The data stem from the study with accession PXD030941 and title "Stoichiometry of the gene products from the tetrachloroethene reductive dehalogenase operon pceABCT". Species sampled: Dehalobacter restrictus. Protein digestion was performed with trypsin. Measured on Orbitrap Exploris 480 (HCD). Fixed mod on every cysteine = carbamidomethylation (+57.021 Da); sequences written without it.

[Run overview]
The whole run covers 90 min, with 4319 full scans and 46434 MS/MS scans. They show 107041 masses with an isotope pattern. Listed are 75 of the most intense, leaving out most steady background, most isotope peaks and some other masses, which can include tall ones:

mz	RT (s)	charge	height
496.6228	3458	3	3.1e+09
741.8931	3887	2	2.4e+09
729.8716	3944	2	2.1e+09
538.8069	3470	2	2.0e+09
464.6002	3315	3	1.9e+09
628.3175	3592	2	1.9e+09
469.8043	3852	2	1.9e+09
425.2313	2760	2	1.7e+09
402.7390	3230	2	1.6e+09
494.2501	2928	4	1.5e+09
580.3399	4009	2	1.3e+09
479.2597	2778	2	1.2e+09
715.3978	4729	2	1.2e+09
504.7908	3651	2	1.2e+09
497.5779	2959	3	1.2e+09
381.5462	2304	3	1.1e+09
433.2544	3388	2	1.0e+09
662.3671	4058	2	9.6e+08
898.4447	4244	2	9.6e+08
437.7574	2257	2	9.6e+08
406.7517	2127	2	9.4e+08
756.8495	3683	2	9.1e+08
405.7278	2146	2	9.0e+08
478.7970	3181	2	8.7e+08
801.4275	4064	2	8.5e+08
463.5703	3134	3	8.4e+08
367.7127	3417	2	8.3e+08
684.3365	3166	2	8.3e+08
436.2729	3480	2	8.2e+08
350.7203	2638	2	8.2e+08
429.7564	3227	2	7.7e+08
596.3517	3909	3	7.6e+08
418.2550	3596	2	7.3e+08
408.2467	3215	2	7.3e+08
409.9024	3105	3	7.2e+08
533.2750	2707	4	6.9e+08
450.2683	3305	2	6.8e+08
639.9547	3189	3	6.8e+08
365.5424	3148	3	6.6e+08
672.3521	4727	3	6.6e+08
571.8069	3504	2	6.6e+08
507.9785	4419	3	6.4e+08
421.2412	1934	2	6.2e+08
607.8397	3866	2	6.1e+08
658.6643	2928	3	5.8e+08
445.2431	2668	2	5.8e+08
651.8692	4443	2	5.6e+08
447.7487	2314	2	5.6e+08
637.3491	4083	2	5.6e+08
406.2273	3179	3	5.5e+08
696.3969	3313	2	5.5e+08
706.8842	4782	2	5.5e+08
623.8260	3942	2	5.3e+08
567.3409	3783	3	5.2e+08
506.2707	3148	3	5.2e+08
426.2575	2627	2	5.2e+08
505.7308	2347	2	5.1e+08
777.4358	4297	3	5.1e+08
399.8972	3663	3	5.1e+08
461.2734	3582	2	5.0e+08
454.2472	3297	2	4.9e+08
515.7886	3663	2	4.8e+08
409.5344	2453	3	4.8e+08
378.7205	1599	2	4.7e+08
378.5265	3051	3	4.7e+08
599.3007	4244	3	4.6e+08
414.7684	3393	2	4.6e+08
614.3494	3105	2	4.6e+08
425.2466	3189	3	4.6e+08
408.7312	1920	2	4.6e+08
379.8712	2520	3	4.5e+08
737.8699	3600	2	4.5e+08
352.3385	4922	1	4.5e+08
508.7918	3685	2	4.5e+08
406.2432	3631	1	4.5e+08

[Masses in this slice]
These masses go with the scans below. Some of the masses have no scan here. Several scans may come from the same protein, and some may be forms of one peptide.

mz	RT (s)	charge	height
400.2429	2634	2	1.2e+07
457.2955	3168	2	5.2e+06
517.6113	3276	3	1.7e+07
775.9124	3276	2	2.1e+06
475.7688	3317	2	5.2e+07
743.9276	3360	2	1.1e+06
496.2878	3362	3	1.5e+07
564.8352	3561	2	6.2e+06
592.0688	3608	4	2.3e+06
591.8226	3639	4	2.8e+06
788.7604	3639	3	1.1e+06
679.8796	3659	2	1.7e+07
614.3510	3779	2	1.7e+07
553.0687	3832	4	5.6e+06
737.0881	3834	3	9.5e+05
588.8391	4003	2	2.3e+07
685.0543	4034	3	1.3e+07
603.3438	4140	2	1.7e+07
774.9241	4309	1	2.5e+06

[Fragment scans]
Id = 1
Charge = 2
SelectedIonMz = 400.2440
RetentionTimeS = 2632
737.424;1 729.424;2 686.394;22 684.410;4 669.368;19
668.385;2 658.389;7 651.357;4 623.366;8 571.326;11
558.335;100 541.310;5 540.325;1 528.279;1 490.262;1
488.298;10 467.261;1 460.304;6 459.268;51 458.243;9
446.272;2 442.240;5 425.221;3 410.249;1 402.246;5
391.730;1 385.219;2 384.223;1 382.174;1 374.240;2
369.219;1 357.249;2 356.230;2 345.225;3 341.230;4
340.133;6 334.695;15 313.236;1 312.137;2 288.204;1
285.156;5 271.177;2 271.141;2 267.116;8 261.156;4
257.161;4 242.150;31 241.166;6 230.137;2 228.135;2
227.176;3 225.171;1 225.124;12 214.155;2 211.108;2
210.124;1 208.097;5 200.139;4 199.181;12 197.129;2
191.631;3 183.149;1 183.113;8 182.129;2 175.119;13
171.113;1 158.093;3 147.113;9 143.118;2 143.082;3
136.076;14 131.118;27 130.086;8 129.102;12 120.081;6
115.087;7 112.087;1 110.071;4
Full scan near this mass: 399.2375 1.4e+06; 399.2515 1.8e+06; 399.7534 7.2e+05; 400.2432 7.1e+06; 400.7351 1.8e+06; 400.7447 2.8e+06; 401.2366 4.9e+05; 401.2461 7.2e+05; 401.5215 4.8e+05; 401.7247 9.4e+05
What each peak is:
y1 +R	175.12
y2 +I	288.20
y3 +G	345.23
y4 +G	402.25
y5 +G	459.27
y5²⁺	230.14
y6 +V	558.34
y7 +Q	686.39
b2 +IQ	242.15
y1-NH3	158.09
y2-NH3	271.18
y4-NH3	385.22
y5-NH3	442.24
y6-NH3	541.31
y7-NH3	669.37
b2-NH3	225.12
a2	214.16
prec-NH3²⁺	391.73
internal GI-CO	143.12
internal GI	171.11
internal QV-CO	200.14
internal QV	228.14
internal VGGG	271.14
internal QVG	285.16
immonium R-NH3	112.09
Proposed peptide: IQVGGGIR, high

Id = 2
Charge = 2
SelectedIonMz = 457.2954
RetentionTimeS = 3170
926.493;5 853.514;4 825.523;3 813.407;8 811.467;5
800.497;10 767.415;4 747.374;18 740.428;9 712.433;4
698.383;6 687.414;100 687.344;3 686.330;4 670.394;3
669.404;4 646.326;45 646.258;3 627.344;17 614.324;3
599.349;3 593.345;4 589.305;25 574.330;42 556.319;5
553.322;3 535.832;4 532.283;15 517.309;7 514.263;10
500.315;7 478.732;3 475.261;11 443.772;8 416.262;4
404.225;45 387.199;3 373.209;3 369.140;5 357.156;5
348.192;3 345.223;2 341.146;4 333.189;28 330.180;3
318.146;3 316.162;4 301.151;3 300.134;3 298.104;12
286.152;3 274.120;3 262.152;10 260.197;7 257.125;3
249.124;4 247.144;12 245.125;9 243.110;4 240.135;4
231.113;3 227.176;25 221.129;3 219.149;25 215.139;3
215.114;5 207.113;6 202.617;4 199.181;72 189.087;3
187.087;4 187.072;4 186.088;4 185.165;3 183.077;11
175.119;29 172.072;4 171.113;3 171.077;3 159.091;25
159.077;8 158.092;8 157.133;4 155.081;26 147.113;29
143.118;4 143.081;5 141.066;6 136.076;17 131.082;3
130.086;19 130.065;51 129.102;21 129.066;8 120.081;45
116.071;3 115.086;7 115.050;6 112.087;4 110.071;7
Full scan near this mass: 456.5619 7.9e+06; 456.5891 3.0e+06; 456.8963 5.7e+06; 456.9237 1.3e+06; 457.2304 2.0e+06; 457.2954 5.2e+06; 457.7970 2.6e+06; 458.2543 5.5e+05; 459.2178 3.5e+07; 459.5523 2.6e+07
What each peak is:
y1 +R	175.12
y3 +AV	345.22
y4 +A	416.26
y5 +T	517.31
y6 +G	574.33
y7 +L	687.41
y8 +I	800.50
b2 +II	227.18
y1-NH3	158.09
y6-H2O	556.32
y7-H2O	669.40
y7-NH3	670.39
a2	199.18
internal GTAA	301.15
immonium R-NH3	112.09
Proposed peptide: IILGTAAVR, high
Probably co-isolated: VFTSWTGGGAAASR (3+, m/z 456.56): b2 247.14, y2 262.15, y3 333.19, b3 348.19, y4 404.23, y5 475.26, y6 532.28, y7 589.31, y8 646.33, y9 747.37

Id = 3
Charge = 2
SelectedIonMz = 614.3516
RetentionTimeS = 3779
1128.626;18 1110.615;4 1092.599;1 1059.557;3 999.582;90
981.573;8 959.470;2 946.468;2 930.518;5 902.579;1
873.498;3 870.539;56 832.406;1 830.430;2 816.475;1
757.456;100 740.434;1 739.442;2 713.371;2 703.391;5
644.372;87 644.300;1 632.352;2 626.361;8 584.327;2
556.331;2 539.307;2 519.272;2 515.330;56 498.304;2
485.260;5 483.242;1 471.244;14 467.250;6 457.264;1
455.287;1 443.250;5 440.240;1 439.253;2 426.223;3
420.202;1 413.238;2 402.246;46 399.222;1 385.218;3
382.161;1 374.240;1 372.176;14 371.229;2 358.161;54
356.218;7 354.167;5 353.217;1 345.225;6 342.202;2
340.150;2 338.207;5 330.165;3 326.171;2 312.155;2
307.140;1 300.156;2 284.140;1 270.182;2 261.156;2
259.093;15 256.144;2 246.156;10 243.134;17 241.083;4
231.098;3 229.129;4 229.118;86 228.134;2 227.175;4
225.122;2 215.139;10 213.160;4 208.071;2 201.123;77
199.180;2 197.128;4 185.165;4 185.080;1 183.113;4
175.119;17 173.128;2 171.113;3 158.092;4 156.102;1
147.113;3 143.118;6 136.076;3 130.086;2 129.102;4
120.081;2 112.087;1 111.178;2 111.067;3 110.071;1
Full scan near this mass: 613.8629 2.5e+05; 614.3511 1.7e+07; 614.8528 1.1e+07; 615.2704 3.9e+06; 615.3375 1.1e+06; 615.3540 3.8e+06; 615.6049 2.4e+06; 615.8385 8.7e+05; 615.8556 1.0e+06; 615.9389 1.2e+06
What each peak is:
y1 +R	175.12
y2 +A	246.16
y3 +V	345.23
y4 +G	402.25
y5 +L	515.33
y6 +E	644.37
y7 +L	757.46
y8 +L	870.54
y9 +E	999.58
y10 +E	1128.63
b2 +VE	229.12
b3 +E	358.16
b4 +L	471.24
b5 +L	584.33
b6 +E	713.37
y1-NH3	158.09
y2-NH3	229.13
y4-NH3	385.22
y5-NH3	498.30
y6-H2O	626.36
y7-H2O	739.44
y7-NH3	740.43
y9-H2O	981.57
y10-H2O	1110.62
b3-H2O	340.15
a2	201.12
a3	330.17
a4	443.25
a5	556.33
internal LG-CO	143.12
internal LG	171.11
internal LL-CO	199.18
internal EL-CO	215.14
internal EL-H2O	225.12
internal LL	227.18
internal GVA	228.13
internal EE-CO	231.10
internal EE-H2O	241.08
internal EL	243.13
internal EE	259.09
internal LGV	270.18
internal ELG	300.16
internal ELL-H2O	338.21
internal EEL-H2O	354.17
internal ELL	356.22
internal EEL	372.18
internal ELGV	399.22
internal LELG	413.24
internal EELL	485.26
immonium R-NH3	112.09
Proposed peptide: VEELLELGVAR, high

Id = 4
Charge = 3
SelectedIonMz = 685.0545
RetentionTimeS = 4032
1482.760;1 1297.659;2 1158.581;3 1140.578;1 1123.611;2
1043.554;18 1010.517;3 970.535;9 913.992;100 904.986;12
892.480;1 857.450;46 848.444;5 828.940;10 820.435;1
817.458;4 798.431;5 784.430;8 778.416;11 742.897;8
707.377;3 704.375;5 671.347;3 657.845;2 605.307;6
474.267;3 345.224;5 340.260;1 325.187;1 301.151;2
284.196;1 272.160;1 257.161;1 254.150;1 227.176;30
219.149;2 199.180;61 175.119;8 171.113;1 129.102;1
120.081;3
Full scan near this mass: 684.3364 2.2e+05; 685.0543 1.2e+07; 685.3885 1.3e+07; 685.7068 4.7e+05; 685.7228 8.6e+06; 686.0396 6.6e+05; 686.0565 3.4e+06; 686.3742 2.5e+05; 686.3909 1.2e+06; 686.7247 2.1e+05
Compared with scan 2, this peptide measures about 1139.57 Da heavier. Recurring here: that scan's b2, y1 and y3.
What each peak is:
y1 +R	175.12
y3 +AV	345.22
y4 +E	474.27
y5 +M	605.31
y6 +V	704.38
y7 +L	817.46
y9 +PE	1043.55
y10 +D	1158.58
y11²⁺ +R	657.85
y12²⁺ +V	707.38
y13²⁺ +A	742.90
y14²⁺ +A	778.42
y15²⁺ +T	828.94
y16²⁺ +G	857.45
y17²⁺ +L	913.99
y18²⁺ +I	970.54
b2 +II	227.18
b3 +L	340.26
y2-NH3	257.16
y10-H2O	1140.58
y11-NH3	1297.66
y16-H2O²⁺	848.44
y17-H2O²⁺	904.99
a2	199.18
internal LG	171.11
internal LGT-H2O	254.15
internal LGT	272.16
internal ILG	284.20
internal GTAA	301.15
Proposed peptide: IILGTAAVRDPELVMEAVR, high

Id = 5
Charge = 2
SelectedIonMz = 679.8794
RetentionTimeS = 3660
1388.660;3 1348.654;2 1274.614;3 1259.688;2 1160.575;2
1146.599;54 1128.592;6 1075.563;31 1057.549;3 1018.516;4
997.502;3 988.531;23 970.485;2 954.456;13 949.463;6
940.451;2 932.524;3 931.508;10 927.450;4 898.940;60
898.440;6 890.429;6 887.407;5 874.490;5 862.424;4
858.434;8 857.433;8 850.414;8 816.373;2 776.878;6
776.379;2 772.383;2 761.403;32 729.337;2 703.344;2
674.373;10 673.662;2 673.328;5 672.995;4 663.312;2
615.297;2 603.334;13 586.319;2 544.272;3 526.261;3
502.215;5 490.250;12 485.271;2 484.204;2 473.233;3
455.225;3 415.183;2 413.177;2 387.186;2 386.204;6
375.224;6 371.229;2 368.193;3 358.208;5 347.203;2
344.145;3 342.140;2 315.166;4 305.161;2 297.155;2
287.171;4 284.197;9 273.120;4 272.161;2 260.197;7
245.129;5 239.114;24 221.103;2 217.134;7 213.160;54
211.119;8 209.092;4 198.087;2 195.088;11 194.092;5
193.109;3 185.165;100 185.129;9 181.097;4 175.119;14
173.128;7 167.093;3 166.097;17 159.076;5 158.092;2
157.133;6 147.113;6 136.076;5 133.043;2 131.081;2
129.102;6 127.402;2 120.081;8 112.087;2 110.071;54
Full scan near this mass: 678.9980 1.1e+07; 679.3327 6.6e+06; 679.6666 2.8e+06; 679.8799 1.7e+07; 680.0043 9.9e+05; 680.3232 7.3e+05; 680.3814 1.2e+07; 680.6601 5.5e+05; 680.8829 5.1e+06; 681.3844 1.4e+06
What each peak is:
y1 +K	147.11
y2 +L	260.20
y3 +D	375.22
y4 +D	490.25
y5 +L	603.33
y6 +A	674.37
y7 +S	761.40
y8 +I	874.49
y9 +G	931.51
y10 +G	988.53
y11 +S	1075.56
y12 +A	1146.60
y13 +I	1259.69
b2 +VI	213.16
b3 +A	284.20
b4 +S	371.23
b6 +GG	485.27
y1-H2O	129.10
y11-H2O	1057.55
y12-H2O	1128.59
a2	185.17
internal AS-CO	131.08
internal IA-CO	157.13
internal AS	159.08
internal IA	185.13
internal IAS	272.16
internal ASGG	273.12
internal SGGI	315.17
internal LDD	344.15
internal SALD	387.19
internal ALDD	415.18
Proposed peptide: VIASGGISALDDLK, high

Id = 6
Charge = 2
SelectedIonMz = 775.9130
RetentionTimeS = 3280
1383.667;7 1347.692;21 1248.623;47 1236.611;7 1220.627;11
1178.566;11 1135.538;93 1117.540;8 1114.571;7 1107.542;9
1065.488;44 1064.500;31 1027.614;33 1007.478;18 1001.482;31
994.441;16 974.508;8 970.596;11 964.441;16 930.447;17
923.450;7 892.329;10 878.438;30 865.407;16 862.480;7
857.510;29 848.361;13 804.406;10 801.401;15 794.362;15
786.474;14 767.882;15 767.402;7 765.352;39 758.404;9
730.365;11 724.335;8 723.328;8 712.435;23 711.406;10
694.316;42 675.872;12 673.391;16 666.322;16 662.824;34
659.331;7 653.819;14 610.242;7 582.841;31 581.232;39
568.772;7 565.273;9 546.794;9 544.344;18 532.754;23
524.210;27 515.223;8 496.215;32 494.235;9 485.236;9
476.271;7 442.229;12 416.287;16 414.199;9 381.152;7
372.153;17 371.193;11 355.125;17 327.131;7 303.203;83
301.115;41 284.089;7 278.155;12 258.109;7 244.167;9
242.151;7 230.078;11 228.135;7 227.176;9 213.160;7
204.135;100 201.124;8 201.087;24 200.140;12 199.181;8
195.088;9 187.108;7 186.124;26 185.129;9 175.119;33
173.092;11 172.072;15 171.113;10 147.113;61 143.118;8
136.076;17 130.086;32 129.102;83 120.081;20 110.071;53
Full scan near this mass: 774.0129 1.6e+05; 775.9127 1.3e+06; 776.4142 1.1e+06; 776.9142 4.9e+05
What each peak is:
y1 +K	147.11
y2 +G	204.14
y3 +V	303.20
y4 +I	416.29
y6 +GA	544.34
y7 +E	673.39
y8 +I	786.47
y9 +A	857.51
y10 +I	970.60
y11 +G	1027.61
y12²⁺ +H	582.84
y14²⁺ +AD	675.87
b2 +AE	201.09
b5 +ADH	524.21
b6 +G	581.23
b7 +I	694.32
b8 +A	765.35
b9 +I	878.44
b10 +E	1007.48
b11 +G	1064.50
b11²⁺	532.75
b12 +A	1135.54
b13 +I	1248.62
b14 +V	1347.69
y1-H2O	129.10
y1-NH3	130.09
y2-H2O	186.12
y2-NH3	187.11
a2	173.09
a5	496.22
a7	666.32
a12	1107.54
a13	1220.63
prec-NH3²⁺	767.40
internal GI-CO	143.12
internal GI	171.11
internal IA	185.13
internal HG	195.09
internal IV	213.16
internal GIA	242.15
internal EGA	258.11
internal AIEG	371.19
internal ADHG	381.15
immonium H	110.07
Proposed peptide: AEADHGIAIEGAIVGK, high

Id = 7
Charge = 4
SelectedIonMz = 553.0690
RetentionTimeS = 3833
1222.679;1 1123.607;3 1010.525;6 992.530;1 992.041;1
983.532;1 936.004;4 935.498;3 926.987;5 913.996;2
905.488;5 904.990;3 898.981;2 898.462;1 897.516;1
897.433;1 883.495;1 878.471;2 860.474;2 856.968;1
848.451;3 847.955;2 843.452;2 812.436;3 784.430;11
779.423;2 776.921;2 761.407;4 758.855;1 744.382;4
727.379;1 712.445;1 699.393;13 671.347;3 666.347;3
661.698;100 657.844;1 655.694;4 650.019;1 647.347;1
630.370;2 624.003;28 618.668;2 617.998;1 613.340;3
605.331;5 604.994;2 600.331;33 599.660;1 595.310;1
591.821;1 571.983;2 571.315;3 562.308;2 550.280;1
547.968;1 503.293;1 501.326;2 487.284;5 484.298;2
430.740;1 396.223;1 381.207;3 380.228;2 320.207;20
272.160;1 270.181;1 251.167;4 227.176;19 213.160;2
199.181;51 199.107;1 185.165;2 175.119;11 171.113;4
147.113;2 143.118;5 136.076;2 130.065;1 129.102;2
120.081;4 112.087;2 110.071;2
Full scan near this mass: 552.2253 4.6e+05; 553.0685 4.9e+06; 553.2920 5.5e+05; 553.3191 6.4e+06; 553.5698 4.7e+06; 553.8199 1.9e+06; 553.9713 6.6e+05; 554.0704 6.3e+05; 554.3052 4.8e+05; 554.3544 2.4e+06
Relative to scan 4, the neutral mass is about 156.11 Da heavier. Shared peaks include that scan's b2 and y1. Shifted by that mass, divided by the ion's charge: scan 4's y3 to 501.33 (y4 here), y4 to 630.37 (y5 here), y5 to 761.41 (y6 here), y6 to 860.47 (y7 here), y16²⁺ to 935.50 (y17²⁺ here).
What each peak is:
y1 +R	175.12
y4 +AVR	501.33
y4²⁺	251.17
y5 +E	630.37
y6 +M	761.41
y6²⁺	381.21
y7 +V	860.47
y7²⁺	430.74
y8²⁺ +L	487.28
y10²⁺ +PE	600.33
y11²⁺ +D	657.84
y15³⁺	571.32
y16³⁺ +T	604.99
y17²⁺ +G	935.50
y17³⁺	624.00
y18²⁺ +L	992.04
y18³⁺	661.70
y19³⁺ +I	699.39
b2 +II	227.18
y4-NH3	484.30
y5-NH3	613.34
y6-NH3	744.38
y7-NH3	843.45
y10-NH3²⁺	591.82
y12-NH3²⁺	727.38
y13-NH3²⁺	776.92
y14-NH3²⁺	812.44
y15-NH3²⁺	847.96
y17-NH3²⁺	926.99
y18-NH3²⁺	983.53
a2	199.18
internal LG-CO	143.12
internal LG	171.11
internal LV-CO	185.17
internal LV	213.16
internal LGT	272.16
immonium R-NH3	112.09
y16³⁺ isotope	605.33
y15-NH3²⁺ isotope	848.45
y17²⁺ isotope	936.00
Proposed peptide: IILGTAAVRDPELVMEAVRR, high

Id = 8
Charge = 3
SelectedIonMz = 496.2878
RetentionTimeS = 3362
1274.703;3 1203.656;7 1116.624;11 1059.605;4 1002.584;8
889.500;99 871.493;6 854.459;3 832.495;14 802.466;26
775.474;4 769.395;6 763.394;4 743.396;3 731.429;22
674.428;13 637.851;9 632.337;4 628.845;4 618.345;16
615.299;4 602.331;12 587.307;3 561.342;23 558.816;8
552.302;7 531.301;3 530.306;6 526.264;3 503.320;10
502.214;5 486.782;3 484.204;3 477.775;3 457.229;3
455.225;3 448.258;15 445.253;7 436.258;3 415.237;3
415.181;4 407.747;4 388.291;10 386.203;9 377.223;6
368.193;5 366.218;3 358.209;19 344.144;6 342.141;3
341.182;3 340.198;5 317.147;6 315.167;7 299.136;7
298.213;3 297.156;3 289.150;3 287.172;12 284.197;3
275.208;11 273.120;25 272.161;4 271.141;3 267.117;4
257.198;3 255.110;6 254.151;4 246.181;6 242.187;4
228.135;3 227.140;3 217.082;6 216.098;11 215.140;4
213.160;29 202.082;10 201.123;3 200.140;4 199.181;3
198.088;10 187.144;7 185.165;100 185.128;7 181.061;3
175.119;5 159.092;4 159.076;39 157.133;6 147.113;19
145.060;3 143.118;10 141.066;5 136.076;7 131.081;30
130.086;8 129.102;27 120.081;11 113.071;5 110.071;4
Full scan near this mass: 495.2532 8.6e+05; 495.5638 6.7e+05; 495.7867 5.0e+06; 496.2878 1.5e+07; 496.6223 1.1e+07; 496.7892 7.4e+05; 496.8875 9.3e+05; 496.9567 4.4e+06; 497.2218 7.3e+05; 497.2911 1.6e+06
Against scan 5, the neutral mass is about 128.10 Da heavier. Shared peaks include that scan's b2, b3 and y1. Shifted by that mass: scan 5's y2 to 388.29 (y3 here), y3 to 503.32 (y4 here), y4 to 618.35 (y5 here), y5 to 731.43 (y6 here), y6 to 802.47 (y7 here).
What each peak is:
y1 +K	147.11
y2 +K	275.21
y3 +L	388.29
y4 +D	503.32
y5 +D	618.35
y6 +L	731.43
y6²⁺	366.22
y7 +A	802.47
y8 +S	889.50
y8²⁺	445.25
y9 +I	1002.58
y10 +G	1059.61
y10²⁺	530.31
y11 +G	1116.62
y11²⁺	558.82
y12 +S	1203.66
y12²⁺	602.33
y13 +A	1274.70
y13²⁺	637.85
b2 +VI	213.16
b3 +A	284.20
y1-H2O	129.10
y1-NH3	130.09
y2-H2O	257.20
y8-H2O	871.49
y13-H2O²⁺	628.85
a2	185.17
internal AS-CO	131.08
internal AS-H2O	141.07
internal SG	145.06
internal IA-CO	157.13
internal AS	159.08
internal IA	185.13
internal ASG-H2O	198.09
internal IS	201.12
internal SGG	202.08
internal ASG	216.10
internal GGI	228.14
internal LK	242.19
internal IAS-H2O	254.15
internal IAS	272.16
internal ASGG	273.12
internal SGGI	315.17
internal LDD	344.14
internal ALDD	415.18
internal LDDL	457.23
Proposed peptide: VIASGGISALDDLKK, high

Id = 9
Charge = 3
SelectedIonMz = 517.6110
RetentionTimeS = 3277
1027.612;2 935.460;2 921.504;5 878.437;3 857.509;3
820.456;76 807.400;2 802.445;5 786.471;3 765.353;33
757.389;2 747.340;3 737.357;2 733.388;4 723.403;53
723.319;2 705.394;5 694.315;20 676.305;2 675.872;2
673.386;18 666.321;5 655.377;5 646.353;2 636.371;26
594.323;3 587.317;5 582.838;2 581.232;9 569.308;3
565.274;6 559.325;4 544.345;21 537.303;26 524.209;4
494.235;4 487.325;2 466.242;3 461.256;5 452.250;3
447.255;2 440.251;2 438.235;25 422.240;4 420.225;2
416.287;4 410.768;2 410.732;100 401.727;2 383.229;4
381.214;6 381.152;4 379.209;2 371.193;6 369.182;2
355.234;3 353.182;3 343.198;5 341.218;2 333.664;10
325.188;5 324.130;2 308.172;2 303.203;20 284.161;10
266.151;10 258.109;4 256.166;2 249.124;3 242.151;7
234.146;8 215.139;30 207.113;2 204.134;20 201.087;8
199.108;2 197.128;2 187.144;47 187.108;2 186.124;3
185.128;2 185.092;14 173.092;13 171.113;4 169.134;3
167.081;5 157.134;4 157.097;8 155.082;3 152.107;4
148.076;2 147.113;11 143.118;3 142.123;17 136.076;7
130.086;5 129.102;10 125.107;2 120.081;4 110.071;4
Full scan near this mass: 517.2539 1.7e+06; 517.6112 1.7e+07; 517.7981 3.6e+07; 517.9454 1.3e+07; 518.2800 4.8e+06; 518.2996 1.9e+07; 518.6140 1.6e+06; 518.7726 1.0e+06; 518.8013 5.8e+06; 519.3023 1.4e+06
Same neutral mass as scan 6, in a different charge state and at about the same time. Recurring here: scan 6's y4, y6, y7, y8, y9, y11, y12²⁺ and y14²⁺.
What each peak is:
y1 +K	147.11
y2 +G	204.13
y3 +V	303.20
y3²⁺	152.11
y4 +I	416.29
y5 +A	487.33
y6 +G	544.35
y7 +E	673.39
y8 +I	786.47
y9 +A	857.51
y11 +GI	1027.61
y12²⁺ +H	582.84
y14²⁺ +AD	675.87
b2 +AE	201.09
b5 +ADH	524.21
b6 +G	581.23
b7 +I	694.32
b8 +A	765.35
b9 +I	878.44
y1-H2O	129.10
y1-NH3	130.09
y2-H2O	186.12
y2-NH3	187.11
y7-H2O	655.38
b7-H2O	676.31
b8-H2O	747.34
a2	173.09
a7	666.32
a8	737.36
internal GIA	242.15
internal EGA	258.11
internal HGI	308.17
internal ADH	324.13
internal GAIV	341.22
internal GIAI	355.23
internal AIEG	371.19
internal HGIA	379.21
internal ADHG	381.15
immonium H	110.07
Proposed peptide: AEADHGIAIEGAIVGK, high
Probably co-isolated: ITPSVVGFSK (2+, m/z 517.80): b2 215.14, y2 234.15, y3 381.21, y4 438.24, y5 537.30, y6 636.37, y7 723.40, y8 820.46, y9 921.50

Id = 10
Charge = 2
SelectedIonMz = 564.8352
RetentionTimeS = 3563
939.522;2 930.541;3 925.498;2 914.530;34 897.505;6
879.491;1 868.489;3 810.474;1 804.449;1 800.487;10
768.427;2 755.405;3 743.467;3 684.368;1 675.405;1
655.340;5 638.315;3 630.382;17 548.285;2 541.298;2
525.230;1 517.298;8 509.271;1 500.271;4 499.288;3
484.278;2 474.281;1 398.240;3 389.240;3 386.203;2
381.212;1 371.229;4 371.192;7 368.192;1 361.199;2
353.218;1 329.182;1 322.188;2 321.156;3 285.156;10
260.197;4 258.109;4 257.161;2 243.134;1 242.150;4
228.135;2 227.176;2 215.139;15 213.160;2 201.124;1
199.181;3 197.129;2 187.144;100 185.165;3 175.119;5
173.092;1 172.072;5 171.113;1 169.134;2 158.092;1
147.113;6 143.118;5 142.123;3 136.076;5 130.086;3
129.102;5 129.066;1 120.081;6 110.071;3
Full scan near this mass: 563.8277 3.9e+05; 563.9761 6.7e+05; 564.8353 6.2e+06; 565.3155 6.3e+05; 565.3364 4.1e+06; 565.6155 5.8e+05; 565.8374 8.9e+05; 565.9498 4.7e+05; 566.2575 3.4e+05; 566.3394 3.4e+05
What each peak is:
y1 +K	147.11
y2 +I	260.20
y3 +E	389.24
y4 +Q	517.30
y5 +I	630.38
y6 +I	743.47
y7 +G	800.49
y8 +N	914.53
b2 +TI	215.14
b3 +N	329.18
b4 +G	386.20
b5 +I	499.29
y1-H2O	129.10
y1-NH3	130.09
y3-H2O	371.23
y4-NH3	500.27
y8-NH3	897.51
b2-H2O	197.13
b4-H2O	368.19
a2	187.14
internal GI-CO	143.12
internal GI	171.11
internal NG	172.07
internal II-CO	199.18
internal II	227.18
internal IN	228.14
internal IQ	242.15
internal EI	243.13
internal QE	258.11
internal ING	285.16
internal IQE	371.19
internal INGI	398.24
internal IIQE	484.28
Proposed peptide: TINGIIQEIK, high

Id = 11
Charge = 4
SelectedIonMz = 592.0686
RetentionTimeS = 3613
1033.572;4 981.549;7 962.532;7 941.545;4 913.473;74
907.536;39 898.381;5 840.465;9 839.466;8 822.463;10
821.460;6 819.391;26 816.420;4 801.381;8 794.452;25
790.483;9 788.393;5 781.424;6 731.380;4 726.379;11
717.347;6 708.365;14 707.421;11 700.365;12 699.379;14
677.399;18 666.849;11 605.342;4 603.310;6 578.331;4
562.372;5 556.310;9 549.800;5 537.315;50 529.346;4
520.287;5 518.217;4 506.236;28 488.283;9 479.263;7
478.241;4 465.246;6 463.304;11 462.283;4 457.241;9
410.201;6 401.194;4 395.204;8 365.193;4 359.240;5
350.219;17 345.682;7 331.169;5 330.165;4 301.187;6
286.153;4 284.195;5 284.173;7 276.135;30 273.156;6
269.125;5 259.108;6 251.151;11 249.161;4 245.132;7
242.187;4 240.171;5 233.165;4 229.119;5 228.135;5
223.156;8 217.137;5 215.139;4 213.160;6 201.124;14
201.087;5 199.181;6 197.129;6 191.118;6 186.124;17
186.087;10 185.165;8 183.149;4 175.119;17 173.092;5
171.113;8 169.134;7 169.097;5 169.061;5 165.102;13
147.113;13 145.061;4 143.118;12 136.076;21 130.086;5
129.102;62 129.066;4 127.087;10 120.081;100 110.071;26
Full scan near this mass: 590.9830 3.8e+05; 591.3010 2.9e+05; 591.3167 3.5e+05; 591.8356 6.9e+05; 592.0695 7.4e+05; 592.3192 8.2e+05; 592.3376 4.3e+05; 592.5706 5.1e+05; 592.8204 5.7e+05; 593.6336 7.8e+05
What each peak is:
y1 +R	175.12
y3 +AI	359.24
y4 +E	488.28
y5 +D	603.31
y6 +N	717.35
y7 +V	816.42
y8 +P	913.47
y8²⁺	457.24
y10²⁺ +GK	549.80
y12²⁺ +FS	666.85
y15²⁺ +N[+0.9840]GA	788.39
b2 +VL	213.16
b3 +H	350.22
b4 +I	463.30
b5 +V	562.37
b6 +D	677.40
b7 +L	790.48
b9 +N[+0.9840]G	962.53
b10 +A	1033.57
a2	185.17
internal SGK	273.16
internal GAF	276.14
internal HIVD	465.25
immonium H	110.07
immonium F	120.08
Proposed peptide: VLHIVDLN[+0.9840]GAFSGKPVNDEAIR, fairly high

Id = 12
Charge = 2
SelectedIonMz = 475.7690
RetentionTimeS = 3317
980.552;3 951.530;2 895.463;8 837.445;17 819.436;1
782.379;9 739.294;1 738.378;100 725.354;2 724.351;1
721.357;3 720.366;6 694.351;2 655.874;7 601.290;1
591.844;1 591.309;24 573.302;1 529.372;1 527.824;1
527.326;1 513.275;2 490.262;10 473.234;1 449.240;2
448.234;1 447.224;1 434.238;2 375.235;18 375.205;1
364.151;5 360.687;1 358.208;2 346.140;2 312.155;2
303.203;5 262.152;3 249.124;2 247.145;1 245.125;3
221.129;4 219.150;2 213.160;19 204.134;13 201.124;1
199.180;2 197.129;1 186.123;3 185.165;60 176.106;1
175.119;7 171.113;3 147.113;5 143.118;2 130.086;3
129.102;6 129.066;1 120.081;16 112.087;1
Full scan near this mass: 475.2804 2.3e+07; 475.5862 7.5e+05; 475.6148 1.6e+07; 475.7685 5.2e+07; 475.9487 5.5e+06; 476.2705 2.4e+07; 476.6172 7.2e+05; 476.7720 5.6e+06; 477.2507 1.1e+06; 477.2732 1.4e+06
What each peak is:
y1 +R	175.12
y2 +S	262.15
y3 +I	375.24
y4 +D	490.26
y5 +T	591.31
y6 +F	738.38
y7 +V	837.45
b2 +IV	213.16
y2-NH3	245.13
y3-NH3	358.21
y4-NH3	473.23
y5-H2O	573.30
y6-H2O	720.37
y6-NH3	721.36
y6-H2O²⁺	360.69
y7-H2O	819.44
a2	185.17
internal IS	201.12
internal VF-CO	219.15
internal FT-CO	221.13
internal VF	247.15
internal FT	249.12
internal FTD-H2O	346.14
internal FTD	364.15
immonium R-NH3	112.09
immonium F	120.08
Proposed peptide: IVFTDISR, high

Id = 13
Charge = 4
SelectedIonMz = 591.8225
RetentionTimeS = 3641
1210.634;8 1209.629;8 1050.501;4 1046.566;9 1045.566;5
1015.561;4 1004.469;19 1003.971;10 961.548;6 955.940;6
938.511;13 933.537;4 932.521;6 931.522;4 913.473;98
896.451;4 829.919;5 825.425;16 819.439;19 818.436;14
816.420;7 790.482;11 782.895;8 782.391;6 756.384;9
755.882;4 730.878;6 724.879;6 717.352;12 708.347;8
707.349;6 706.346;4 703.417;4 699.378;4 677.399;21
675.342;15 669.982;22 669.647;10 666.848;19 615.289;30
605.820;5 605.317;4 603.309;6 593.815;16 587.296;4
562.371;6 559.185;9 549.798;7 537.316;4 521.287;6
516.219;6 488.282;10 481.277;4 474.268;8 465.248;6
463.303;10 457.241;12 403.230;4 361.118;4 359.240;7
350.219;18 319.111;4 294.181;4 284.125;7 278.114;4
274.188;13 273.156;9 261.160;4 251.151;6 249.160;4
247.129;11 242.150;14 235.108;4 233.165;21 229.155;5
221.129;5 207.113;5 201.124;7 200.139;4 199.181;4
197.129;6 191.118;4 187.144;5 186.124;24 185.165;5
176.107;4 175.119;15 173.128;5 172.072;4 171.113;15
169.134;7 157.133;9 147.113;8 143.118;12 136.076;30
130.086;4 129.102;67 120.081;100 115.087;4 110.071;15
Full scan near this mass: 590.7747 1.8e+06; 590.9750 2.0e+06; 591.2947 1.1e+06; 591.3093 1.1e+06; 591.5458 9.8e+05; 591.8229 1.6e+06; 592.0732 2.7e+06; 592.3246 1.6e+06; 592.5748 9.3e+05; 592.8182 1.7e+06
Compared with scan 11, the neutral mass is about 0.98 Da lighter. Shared peaks include scan 11's y4, y5, y6, y7, y8, y8²⁺, y10²⁺ and y12²⁺. Moved by the same mass: that scan's b9 to 961.55.
What each peak is:
y1 +R	175.12
y3 +AI	359.24
y4 +E	488.28
y5 +D	603.31
y6 +N	717.35
y7 +V	816.42
y8 +P	913.47
y8²⁺	457.24
y9²⁺ +K	521.29
y10²⁺ +G	549.80
y12²⁺ +FS	666.85
y14²⁺ +GA	730.88
b3 +VLH	350.22
b4 +I	463.30
b5 +V	562.37
b6 +D	677.40
b7 +L	790.48
b9 +NG	961.55
b9²⁺	481.28
y8-NH3	896.45
b10-NH3	1015.56
a2	185.17
internal SGK	273.16
internal HIVD	465.25
immonium H	110.07
immonium F	120.08
Proposed peptide: VLHIVDLNGAFSGKPVNDEAIR, high

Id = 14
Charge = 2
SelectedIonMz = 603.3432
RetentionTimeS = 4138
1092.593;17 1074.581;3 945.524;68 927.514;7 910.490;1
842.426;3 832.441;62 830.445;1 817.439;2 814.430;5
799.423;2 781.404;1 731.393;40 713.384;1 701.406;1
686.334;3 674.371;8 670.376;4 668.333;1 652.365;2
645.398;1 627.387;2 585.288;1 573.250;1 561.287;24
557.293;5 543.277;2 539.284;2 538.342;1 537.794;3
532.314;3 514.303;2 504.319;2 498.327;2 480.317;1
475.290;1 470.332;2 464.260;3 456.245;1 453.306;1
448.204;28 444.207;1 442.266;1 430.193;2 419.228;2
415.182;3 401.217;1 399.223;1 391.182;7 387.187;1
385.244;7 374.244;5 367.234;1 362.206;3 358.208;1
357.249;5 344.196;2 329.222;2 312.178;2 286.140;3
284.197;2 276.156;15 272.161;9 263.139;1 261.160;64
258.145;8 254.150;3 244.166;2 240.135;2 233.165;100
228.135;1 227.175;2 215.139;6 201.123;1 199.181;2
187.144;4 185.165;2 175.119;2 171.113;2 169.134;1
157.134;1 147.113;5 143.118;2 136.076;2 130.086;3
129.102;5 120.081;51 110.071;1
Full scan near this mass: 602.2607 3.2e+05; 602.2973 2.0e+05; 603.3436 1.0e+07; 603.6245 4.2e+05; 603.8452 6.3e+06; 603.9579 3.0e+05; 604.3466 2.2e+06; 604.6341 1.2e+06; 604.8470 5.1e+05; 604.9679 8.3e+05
What each peak is:
y1 +K	147.11
y2 +E	276.16
y3 +D	391.18
y4 +G	448.20
y5 +L	561.29
y6 +L	674.37
y7 +G	731.39
y8 +T	832.44
y9 +L	945.52
y10 +F	1092.59
b2 +IF	261.16
b3 +L	374.24
b4 +T	475.29
b5 +G	532.31
b6 +L	645.40
y1-H2O	129.10
y1-NH3	130.09
y2-H2O	258.15
y4-H2O	430.19
y5-H2O	543.28
y7-H2O	713.38
y8-H2O	814.43
y9-H2O	927.51
y9-H2O²⁺	464.26
y10-H2O	1074.58
y10-H2O²⁺	537.79
b5-H2O	514.30
b6-H2O	627.39
a2	233.17
a5	504.32
internal GL-CO	143.12
internal GL	171.11
internal LT-CO	187.14
internal LL-CO	199.18
internal LT	215.14
internal LL	227.18
internal LTG-H2O	254.15
internal LTG	272.16
internal GLL	284.20
internal LGD	286.14
internal FLT-H2O	344.20
internal FLT	362.21
internal LTGL	385.24
internal LLGD	399.22
internal LGDE	415.18
internal FLTG	419.23
immonium F	120.08
Proposed peptide: IFLTGLLGDEK, high

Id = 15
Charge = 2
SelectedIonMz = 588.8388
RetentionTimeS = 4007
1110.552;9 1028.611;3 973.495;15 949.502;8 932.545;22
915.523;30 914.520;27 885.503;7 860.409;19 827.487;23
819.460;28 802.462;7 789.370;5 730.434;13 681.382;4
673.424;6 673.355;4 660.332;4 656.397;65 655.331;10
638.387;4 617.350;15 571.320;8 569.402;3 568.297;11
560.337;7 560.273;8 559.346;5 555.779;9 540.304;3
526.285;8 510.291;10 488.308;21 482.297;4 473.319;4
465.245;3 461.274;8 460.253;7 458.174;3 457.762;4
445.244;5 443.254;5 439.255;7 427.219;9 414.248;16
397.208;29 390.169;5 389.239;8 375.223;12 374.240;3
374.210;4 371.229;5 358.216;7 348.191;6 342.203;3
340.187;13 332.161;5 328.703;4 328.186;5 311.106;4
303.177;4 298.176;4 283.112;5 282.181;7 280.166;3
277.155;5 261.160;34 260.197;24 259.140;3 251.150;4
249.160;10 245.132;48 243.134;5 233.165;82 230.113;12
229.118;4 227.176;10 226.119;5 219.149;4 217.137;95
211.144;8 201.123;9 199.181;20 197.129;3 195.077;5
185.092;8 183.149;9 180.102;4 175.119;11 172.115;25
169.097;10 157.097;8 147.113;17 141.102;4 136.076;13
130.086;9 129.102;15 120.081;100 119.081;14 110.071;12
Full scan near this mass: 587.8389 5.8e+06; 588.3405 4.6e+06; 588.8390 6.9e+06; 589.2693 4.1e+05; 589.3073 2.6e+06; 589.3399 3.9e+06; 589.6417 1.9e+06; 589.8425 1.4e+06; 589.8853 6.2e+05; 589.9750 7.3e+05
What each peak is:
y1 +K	147.11
y2 +L	260.20
y3 +D	375.22
y4 +I	488.31
y5 +A	559.35
y6 +P	656.40
y6²⁺	328.70
y7 +Y	819.46
y8 +I	932.55
b2 +MI	245.13
b3 +I	358.22
y1-H2O	129.10
y1-NH3	130.09
y6-H2O	638.39
y8-NH3	915.52
y9-NH3	1028.61
a2	217.14
internal PAI	282.18
internal YPA	332.16
internal IDL	342.20
internal IYP	374.21
internal PAID	397.21
internal PAIDL	510.29
immonium Y	136.08
Proposed peptide: MIIYPAIDLK, high
Probably co-isolated: FLSPLEVELK (2+, m/z 587.84): b2 261.16, b3 348.19, y3 389.24, b4 445.24, y5 617.35, y6 730.43, y7 827.49, y8 914.52

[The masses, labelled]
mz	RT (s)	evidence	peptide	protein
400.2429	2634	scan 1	IQVGGGIR	hisA
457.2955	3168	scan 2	IILGTAAVR	hisA
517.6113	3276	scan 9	AEADHGIAIEGAIVGK	hisA
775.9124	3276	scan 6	AEADHGIAIEGAIVGK	hisA
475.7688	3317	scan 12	IVFTDISR	hisA
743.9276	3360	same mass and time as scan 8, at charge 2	VIASGGISALDDLKK	hisA
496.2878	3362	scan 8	VIASGGISALDDLKK	hisA
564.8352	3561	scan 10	TINGIIQEIK	CooT family nickel-binding protein (A0A857DDL8)
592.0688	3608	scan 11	VLHIVDLN[+0.9840]GAFSGKPVNDEAIR	hisA
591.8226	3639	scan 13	VLHIVDLNGAFSGKPVNDEAIR	hisA
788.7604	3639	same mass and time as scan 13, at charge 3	VLHIVDLNGAFSGKPVNDEAIR	hisA
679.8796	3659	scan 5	VIASGGISALDDLK	hisA
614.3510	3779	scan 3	VEELLELGVAR	hisA
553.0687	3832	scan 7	IILGTAAVRDPELVMEAVRR	hisA
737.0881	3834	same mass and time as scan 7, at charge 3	IILGTAAVRDPELVMEAVRR	hisA
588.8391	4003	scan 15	MIIYPAIDLK	hisA
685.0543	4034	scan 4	IILGTAAVRDPELVMEAVR	hisA
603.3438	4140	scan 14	IFLTGLLGDEK	CooT family nickel-binding protein (A0A857DDL8)
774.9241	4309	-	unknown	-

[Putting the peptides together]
- Scans 1, 2, 3, 4, 5, 6, 7, 8, 9, 11, 12, 13 and 15: 11 peptides of 1-(5-phosphoribosyl)-5-[(5-phosphoribosylamino)methylideneamino] imidazole-4-carboxamide isomerase (hisA, A0A857DKV2). These scans cover residues 1-10, 46-67, 77-84, 89-119, 163-170, 193-207 and 210-225 of its 242 residues.
- Scans 10 and 14: 2 peptides of CooT family nickel-binding protein (GQ588_00900, A0A857DDL8). These scans cover residues 31-51 of its 63 residues.